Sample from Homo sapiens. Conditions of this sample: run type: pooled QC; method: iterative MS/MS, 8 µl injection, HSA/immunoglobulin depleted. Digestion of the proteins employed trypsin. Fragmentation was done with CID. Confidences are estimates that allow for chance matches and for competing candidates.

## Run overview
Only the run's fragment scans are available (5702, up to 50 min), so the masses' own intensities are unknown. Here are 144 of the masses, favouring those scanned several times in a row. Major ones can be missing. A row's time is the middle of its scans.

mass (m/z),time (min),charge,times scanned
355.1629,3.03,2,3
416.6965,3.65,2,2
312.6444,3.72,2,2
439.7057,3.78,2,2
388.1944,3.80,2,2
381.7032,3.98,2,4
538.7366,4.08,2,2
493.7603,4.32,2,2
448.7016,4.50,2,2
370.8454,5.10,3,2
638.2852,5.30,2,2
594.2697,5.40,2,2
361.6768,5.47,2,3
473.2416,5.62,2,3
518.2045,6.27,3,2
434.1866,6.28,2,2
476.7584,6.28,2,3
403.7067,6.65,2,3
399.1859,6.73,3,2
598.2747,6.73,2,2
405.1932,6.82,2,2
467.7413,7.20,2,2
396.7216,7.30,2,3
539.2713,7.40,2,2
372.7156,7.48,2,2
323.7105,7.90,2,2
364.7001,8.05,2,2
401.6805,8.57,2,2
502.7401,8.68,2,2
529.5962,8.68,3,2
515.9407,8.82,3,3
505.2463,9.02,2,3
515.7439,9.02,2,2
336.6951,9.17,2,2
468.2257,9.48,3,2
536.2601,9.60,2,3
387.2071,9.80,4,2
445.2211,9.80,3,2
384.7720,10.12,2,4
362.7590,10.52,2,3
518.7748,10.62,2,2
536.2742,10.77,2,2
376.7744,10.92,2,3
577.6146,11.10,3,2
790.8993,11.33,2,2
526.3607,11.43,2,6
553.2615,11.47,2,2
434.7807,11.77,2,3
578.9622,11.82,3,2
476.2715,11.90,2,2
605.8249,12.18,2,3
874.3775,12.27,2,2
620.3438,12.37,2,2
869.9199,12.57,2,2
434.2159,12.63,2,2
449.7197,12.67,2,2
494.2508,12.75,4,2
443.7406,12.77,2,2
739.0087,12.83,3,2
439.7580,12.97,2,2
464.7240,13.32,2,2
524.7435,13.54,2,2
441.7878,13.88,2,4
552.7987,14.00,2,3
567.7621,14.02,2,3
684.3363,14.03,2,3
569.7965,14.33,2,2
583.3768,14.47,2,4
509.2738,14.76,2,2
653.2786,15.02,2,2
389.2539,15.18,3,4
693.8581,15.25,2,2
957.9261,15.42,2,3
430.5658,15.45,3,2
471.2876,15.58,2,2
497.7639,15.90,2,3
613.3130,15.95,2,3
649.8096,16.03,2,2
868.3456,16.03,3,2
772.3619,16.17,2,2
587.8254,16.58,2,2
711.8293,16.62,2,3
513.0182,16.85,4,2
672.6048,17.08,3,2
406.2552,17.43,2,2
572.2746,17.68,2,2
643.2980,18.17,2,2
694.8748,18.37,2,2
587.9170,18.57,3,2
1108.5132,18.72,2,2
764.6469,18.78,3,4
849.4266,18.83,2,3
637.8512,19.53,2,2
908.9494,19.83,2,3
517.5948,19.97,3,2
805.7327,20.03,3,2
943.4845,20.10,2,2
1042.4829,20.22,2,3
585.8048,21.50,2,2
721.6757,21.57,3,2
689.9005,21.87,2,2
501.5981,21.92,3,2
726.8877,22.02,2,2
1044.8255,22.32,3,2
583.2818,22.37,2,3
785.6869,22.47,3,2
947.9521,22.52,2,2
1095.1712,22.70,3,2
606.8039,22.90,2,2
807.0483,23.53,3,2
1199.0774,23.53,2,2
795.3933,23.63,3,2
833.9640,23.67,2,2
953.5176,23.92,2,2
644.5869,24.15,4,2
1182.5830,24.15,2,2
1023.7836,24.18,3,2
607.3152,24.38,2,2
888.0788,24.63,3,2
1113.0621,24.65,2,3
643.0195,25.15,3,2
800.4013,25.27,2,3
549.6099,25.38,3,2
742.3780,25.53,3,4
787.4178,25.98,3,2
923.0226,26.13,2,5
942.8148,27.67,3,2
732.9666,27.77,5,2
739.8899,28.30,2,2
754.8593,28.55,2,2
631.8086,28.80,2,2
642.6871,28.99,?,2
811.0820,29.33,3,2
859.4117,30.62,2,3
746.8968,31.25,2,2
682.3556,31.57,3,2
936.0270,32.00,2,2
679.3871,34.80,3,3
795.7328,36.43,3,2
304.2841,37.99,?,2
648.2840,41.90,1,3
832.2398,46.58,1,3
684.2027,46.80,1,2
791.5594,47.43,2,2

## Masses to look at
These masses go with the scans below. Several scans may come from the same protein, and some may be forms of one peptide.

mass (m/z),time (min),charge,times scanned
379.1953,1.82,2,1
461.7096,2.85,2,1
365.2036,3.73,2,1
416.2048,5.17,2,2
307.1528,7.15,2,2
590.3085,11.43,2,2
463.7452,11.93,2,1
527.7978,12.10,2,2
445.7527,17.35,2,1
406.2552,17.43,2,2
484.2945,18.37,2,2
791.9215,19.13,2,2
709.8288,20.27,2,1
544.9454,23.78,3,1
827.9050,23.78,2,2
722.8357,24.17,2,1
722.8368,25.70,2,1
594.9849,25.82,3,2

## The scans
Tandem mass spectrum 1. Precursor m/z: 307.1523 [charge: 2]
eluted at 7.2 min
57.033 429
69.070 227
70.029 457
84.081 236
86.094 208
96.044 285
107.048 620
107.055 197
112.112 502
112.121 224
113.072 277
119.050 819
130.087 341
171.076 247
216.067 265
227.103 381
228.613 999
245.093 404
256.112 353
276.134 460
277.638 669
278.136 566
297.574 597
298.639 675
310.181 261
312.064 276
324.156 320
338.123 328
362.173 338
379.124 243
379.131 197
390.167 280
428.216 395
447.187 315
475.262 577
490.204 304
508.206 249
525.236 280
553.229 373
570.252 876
Fragment annotation: none made
Likeliest peptide: unassigned

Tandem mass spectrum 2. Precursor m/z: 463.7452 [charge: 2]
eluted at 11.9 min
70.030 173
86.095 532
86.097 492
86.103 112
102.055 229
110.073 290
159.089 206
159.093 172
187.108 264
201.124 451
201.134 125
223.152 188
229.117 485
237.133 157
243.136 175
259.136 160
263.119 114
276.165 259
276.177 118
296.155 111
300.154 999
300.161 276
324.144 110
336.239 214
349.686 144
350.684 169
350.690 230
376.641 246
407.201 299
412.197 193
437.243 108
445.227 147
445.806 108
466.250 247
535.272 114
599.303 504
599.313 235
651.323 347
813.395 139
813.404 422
Fragment annotation: y2 +TR 276.165, y4 +HW 599.303, y4++ 300.154, y5++ +V 349.686, y6 +D 813.404, y6++ 407.201, b2 +ID 229.117, b5 +VHW 651.323, y2-NH3 259.136, a2 201.124, int VH 237.133, int HW 324.144, imm. L/I 86.097, imm. H 110.073, imm. W 159.093
Likeliest peptide: IDVHWTR (strong, 90%)
Protein: Zinc-alpha-2-glycoprotein (AZGP1, P25311)

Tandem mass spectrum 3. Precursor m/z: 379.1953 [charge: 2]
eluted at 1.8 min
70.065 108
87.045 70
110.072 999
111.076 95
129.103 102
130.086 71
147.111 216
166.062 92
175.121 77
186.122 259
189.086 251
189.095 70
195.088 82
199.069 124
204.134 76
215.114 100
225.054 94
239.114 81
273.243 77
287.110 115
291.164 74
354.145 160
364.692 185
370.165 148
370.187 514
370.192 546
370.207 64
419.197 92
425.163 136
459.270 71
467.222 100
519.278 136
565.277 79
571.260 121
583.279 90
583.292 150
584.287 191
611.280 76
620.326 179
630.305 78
Fragment annotation: y1 +K 147.111, y2 +G 204.134, y3 +S 291.164, y5 +DL 519.278, y6 +T 620.326, b2 +HT 239.114, b3 +D 354.145, b4 +L 467.222, b6 +SG 611.280, y1-H2O 129.103, y1-NH3 130.086, y2-H2O 186.122, a6 583.279, precursor-H2O++ 370.192, imm. H 110.072, imm. H isotope 111.076
Likeliest peptide: HTDLSGK (very strong, 98%)
Protein: Serum amyloid P-component (APCS, P02743)

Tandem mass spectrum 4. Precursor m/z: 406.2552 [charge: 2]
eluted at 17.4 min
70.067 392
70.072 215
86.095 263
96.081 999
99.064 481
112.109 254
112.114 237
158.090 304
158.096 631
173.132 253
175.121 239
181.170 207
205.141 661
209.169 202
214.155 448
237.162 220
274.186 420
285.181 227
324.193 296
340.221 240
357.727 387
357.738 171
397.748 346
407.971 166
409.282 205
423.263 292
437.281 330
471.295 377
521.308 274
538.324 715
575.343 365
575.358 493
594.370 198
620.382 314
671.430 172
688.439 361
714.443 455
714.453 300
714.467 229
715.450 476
Fragment annotation: y1 +R 175.121, y2 +V 274.186, y6 714.453, y6++ 357.727, b5 538.324, y1-NH3 158.090, precursor-NH3++ 397.748, imm. P 70.067, imm. L/I 86.095
Likeliest peptide: PIVDLVR (moderate, 75%)
Protein: Complement component C6 (C6, P13671), if the peptide is right

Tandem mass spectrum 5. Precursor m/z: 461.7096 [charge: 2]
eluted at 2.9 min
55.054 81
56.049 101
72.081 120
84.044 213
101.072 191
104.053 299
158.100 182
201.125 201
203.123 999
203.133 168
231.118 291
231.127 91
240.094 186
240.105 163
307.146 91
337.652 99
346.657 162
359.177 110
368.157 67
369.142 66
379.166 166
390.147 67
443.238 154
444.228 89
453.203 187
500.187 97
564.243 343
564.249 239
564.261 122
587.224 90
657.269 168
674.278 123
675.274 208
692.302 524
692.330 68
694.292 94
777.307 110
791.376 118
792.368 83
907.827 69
Fragment annotation: y2 +C[+57.0215]K 307.146, y4 +QE 564.243, y5 +Q 692.302, y5++ 346.657, y6 +V 791.376, b2 +MV 231.118, b3 +Q 359.177, y5-NH3 675.274, y5-H2O++ 337.652, a2 203.123, precursor-NH3++ 453.203, imm. V 72.081, imm. E-H2O 84.044, imm. Q 101.072, imm. M 104.053
Likeliest peptide: MVQQEC[+57.0215]K (strong, 90%)
Protein: Afamin (AFM, P43652)

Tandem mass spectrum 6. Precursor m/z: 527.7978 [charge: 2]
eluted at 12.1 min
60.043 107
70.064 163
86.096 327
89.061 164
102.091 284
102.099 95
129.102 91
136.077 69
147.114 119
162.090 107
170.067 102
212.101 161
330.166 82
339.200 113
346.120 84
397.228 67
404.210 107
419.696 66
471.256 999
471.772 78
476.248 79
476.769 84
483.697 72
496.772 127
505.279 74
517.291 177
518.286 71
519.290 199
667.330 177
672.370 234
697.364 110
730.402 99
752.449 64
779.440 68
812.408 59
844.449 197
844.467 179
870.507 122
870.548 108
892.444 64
Fragment annotation: y1 +K 147.114, y3 +QE 404.210, y4 +L 517.291, y6 +NV 730.402, y7 +N 844.449, y8++ +P 471.256, b7 779.440, y1-H2O 129.102, precursor-NH3++ 519.290, int PN 212.101, imm. P 70.064, imm. L/I 86.096
Likeliest peptide: LPNNVLQEK (very strong, 99%)
Protein: Afamin (AFM, P43652)

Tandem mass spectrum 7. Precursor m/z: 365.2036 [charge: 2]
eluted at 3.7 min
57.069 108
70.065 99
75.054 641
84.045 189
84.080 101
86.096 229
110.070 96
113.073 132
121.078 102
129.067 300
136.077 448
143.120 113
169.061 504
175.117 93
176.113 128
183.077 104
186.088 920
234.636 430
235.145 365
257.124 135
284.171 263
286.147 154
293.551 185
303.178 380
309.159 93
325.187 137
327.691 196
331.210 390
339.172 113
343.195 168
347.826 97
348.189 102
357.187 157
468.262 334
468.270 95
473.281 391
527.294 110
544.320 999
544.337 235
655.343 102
Fragment annotation: y1 +R 175.117, y2 +Q 303.178, y4 +GL 473.281, y5 +A 544.320, b2 +GQ 186.088, b3 +A 257.124, y2-NH3 286.147, y5-NH3 527.294, y6-NH3 655.343, b2-NH3 169.061, int AG 129.067, imm. Q-NH3 84.045, imm. L/I 86.096
Likeliest peptide: GQAGLQR (strong, 85%)
Protein: Complement C4-B (C4B, P0C0L5) (or a close relative)

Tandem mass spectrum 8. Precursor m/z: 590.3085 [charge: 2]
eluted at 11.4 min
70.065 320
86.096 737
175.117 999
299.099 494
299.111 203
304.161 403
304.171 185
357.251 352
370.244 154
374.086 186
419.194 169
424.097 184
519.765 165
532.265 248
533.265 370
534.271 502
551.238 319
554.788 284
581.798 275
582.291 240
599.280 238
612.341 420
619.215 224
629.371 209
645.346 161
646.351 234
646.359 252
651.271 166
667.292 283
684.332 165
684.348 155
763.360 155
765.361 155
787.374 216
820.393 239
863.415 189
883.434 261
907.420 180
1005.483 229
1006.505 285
Fragment annotation: none made
Likeliest peptide: unassigned

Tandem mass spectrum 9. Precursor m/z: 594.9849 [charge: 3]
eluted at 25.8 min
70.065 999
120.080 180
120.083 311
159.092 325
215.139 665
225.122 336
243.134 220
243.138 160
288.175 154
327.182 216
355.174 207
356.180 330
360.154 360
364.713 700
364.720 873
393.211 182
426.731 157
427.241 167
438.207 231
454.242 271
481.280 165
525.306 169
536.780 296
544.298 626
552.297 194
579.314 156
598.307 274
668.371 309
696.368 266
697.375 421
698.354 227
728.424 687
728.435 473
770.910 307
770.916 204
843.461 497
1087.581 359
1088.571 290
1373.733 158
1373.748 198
Fragment annotation: y7 728.435, y7++ 364.720, y8 +D 843.461, y10 +PF 1087.581, y10++ 544.298, y14++ 770.910, b2 +EI 243.134, b6 696.368, b2-H2O 225.122, b4-H2O 393.211, a2 215.139, int PFD 360.154, int PAAQI 481.280, imm. P 70.065, imm. F 120.080, imm. W 159.092
Likeliest peptide: EIPAWVPFDPAAQITK (strong, 90%)
Protein: Zinc-alpha-2-glycoprotein (AZGP1, P25311)

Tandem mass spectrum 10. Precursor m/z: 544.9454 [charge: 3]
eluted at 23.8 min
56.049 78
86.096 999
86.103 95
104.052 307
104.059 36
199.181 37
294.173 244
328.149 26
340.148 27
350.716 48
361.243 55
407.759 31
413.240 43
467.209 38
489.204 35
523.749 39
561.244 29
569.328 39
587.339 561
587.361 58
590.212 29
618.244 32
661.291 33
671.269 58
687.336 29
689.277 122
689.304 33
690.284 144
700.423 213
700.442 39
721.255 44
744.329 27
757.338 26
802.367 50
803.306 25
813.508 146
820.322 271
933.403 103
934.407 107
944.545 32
Fragment annotation: y3 +TLK 361.243, y5 +PE 587.339, y5++ 294.173, y6 +L 700.423, y6++ 350.716, y7 +L 813.508, y8 +M 944.545, b4 489.204, b5 +E 618.244, b6 +A 689.277, b7 +M 820.322, b8 +L 933.403, y5-H2O 569.328, b6-H2O 671.269, int PET 328.149, imm. L/I 86.096, imm. M 104.052, b8 isotope 934.407
Likeliest peptide: MEEVEAMLLPETLK (very strong, 99%)
Protein: Alpha-1-antichymotrypsin (SERPINA3, P01011)

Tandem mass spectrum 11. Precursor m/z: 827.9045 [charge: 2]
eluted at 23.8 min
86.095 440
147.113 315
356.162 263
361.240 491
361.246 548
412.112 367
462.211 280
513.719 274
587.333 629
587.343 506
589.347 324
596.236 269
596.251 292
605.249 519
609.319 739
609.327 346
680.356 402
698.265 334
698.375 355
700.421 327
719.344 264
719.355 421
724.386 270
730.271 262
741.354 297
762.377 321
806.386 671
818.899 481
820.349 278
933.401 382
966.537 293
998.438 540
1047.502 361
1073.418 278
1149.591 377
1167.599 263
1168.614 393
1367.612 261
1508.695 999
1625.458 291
Fragment annotation: y1 +K 147.113, y3 +TL 361.246, y5 +PE[+21.9819] 609.319, y8 +MLL 966.537, y13++ 762.377, b8 933.401, b13 1508.695, y10-NH3 1149.591, precursor-H2O++ 818.899, imm. L/I 86.095
Likeliest peptide: MEEVEAMLLPETLK + a sodium ion in place of a proton (+21.982 Da) (site open) (very weak, 30%)
Protein: Alpha-1-antichymotrypsin (SERPINA3, P01011), if the peptide is right

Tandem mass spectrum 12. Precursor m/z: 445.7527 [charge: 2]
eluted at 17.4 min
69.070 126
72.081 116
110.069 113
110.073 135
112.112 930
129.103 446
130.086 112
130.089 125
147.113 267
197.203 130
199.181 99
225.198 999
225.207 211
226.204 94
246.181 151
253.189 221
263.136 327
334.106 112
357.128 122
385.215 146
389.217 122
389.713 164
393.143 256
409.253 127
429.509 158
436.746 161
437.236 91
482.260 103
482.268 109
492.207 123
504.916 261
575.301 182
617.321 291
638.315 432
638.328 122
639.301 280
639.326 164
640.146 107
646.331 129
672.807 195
Fragment annotation: y1 +K 147.113, y2 +V 246.181, y5 +NDY 638.315, b2 +[+26.0157]-LI 253.189, b4 +ND 482.260, y1-H2O 129.103, y1-NH3 130.086, a1 112.112, a2 225.198, precursor-H2O++ 436.746, precursor-NH3++ 437.236, int NDY 393.143, int NDYV 492.207, imm. V 72.081
Likeliest peptide: [+26.0157]-LINDYVK (moderate, 80%)
Protein: Alpha-1-antichymotrypsin (SERPINA3, P01011), if the peptide is right

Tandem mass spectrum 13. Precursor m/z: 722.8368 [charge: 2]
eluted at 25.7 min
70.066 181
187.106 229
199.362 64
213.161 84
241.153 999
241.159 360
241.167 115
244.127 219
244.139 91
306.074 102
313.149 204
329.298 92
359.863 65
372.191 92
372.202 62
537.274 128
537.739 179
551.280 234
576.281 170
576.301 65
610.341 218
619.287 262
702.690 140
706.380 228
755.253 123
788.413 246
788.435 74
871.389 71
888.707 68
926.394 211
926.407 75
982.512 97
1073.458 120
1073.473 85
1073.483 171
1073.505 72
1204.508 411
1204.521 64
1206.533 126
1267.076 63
Fragment annotation: y5 619.287, y8 +GSY 926.407, y9 +F 1073.483, y10 +M 1204.521, b2 +[+26.0157]-TL 241.153, b3 +M 372.191, b5 +FG 576.281, a2 213.161
Likeliest peptide: [+26.0157]-TLMFGSYLDDEK (very weak, 35%)
Protein: Alpha-1-acid glycoprotein 2 (ORM2, P19652), if the peptide is right

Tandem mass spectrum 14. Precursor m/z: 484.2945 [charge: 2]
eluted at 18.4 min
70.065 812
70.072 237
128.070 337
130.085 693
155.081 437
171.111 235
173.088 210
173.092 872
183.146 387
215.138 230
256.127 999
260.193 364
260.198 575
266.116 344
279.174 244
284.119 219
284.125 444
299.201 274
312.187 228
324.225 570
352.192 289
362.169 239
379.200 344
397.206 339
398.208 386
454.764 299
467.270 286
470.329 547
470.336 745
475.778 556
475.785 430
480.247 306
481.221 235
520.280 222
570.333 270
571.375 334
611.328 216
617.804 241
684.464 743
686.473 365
Fragment annotation: y2 +IK 260.198, y4 +PL 470.336, y1-NH3 130.085, b4-H2O 480.247, precursor-NH3++ 475.785, imm. P 70.065
Likeliest peptide: HRGFPLIK (very weak, 35%)
Protein: Centrosomal protein of 78 kDa (CEP78, Q5JTW2), if the peptide is right

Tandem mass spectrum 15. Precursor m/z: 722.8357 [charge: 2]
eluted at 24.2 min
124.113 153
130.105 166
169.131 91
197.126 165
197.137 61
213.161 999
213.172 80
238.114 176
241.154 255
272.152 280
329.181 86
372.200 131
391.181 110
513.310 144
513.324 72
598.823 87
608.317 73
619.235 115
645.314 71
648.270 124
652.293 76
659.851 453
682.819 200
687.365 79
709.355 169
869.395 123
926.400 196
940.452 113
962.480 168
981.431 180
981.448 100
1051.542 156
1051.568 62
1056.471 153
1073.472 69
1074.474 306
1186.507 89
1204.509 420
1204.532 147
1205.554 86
Fragment annotation: y3 +DEK 391.181, y7 869.395, y8 +G 926.400, y9 +F 1073.472, y10 +M 1204.509, b2 +[+26.0157]-TL 241.154, b3 +M 372.200, y9-NH3 1056.471, y10-H2O 1186.507, b6-H2O 645.314, a2 213.161
Likeliest peptide: [+26.0157]-TLMFGSYLDDEK (very weak, 30%)
Protein: Alpha-1-acid glycoprotein 2 (ORM2, P19652), if the peptide is right

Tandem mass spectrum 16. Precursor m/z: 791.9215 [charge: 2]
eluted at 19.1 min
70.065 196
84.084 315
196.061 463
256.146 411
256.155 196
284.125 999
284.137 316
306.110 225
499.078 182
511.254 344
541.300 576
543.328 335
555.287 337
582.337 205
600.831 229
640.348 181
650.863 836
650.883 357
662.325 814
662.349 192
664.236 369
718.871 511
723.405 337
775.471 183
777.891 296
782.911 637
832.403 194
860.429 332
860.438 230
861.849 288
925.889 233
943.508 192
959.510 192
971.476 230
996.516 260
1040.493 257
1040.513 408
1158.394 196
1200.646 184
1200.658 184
Fragment annotation: none made
Likeliest peptide: no reliable match

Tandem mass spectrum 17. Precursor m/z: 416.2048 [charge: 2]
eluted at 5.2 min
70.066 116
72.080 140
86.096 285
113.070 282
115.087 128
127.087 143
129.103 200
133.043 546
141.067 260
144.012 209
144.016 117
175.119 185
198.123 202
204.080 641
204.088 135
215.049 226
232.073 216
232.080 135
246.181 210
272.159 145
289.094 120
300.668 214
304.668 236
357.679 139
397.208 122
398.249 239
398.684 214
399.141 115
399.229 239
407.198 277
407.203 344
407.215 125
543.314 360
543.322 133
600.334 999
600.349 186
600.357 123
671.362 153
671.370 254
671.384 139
Fragment annotation: y2 +VK 246.181, y5 +PEA 543.314, y5++ 272.159, y6 +G 600.334, y6++ 300.668, y7 +A 671.370, b2 +C[+57.0215]A 232.073, b3 +G 289.094, y1-H2O 129.103, a1 133.043, a2 204.080, precursor-H2O++ 407.198, int PEAV 397.208, imm. P 70.066, imm. V 72.080
Likeliest peptide: C[+57.0215]AGPEAVK (strong, 90%)
Protein: Leucine-rich alpha-2-glycoprotein (LRG1, P02750)

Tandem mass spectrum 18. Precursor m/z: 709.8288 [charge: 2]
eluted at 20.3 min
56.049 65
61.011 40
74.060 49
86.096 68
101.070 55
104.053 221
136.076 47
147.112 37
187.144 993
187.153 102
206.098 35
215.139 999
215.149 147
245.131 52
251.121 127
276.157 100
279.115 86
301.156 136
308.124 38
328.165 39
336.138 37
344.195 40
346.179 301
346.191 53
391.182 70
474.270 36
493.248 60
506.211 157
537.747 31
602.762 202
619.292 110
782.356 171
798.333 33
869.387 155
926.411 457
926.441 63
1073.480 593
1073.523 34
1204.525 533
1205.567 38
Fragment annotation: y1 +K 147.112, y2 +E 276.157, y3 +D 391.182, y4 +D 506.211, y5 +L 619.292, y6 +Y 782.356, y7 +S 869.387, y8 +G 926.411, y9 +F 1073.480, y10 +M 1204.525, y10++ 602.762, b2 +TL 215.139, b3 +M 346.179, b4 +F 493.248, b3-H2O 328.165, a1 74.060, a2 187.144, int LM 245.131, int MF-CO 251.121, int MF 279.115, int GSY 308.124, int MFG 336.138, imm. L/I 86.096, imm. M 104.053, imm. Y 136.076
Likeliest peptide: TLMFGSYLDDEK (very strong, 99%)
Protein: Alpha-1-acid glycoprotein 2 (ORM2, P19652)

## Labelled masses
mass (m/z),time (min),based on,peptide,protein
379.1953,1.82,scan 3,HTDLSGK,APCS
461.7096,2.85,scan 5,MVQQEC[+57.0215]K,AFM
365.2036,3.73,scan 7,GQAGLQR,C4B (or a close relative)
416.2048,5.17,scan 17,C[+57.0215]AGPEAVK,LRG1
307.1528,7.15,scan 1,unknown,-
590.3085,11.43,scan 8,unknown,-
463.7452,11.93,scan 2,IDVHWTR,AZGP1
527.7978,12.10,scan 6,LPNNVLQEK,AFM
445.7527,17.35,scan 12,[+26.0157]-LINDYVK (uncertain),"SERPINA3, if the peptide is right"
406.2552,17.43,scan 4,PIVDLVR (uncertain),"C6, if the peptide is right"
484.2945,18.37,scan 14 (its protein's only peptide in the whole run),HRGFPLIK (only a guess),"CEP78, if the peptide is right (rests on one peptide)"
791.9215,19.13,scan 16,unknown,-
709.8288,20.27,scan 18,TLMFGSYLDDEK,ORM2
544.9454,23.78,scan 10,MEEVEAMLLPETLK,SERPINA3
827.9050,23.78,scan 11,"MEEVEAMLLPETLK plus a sodium ion in place of a proton (+21.982 Da), site not determined (only a guess)","SERPINA3, if the peptide is right"
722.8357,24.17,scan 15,[+26.0157]-TLMFGSYLDDEK (only a guess),"ORM2, if the peptide is right"
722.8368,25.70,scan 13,[+26.0157]-TLMFGSYLDDEK (only a guess),"ORM2, if the peptide is right"
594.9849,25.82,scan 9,EIPAWVPFDPAAQITK,AZGP1

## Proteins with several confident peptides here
- Scans 2 and 9: 2 peptides of Zinc-alpha-2-glycoprotein (AZGP1, P25311). These scans cover residues 150-165 and 235-241 of its 298 residues.
- Scans 5 and 6: 2 peptides of Afamin (AFM, P43652). These scans cover residues 89-97 and 411-417 of its 599 residues.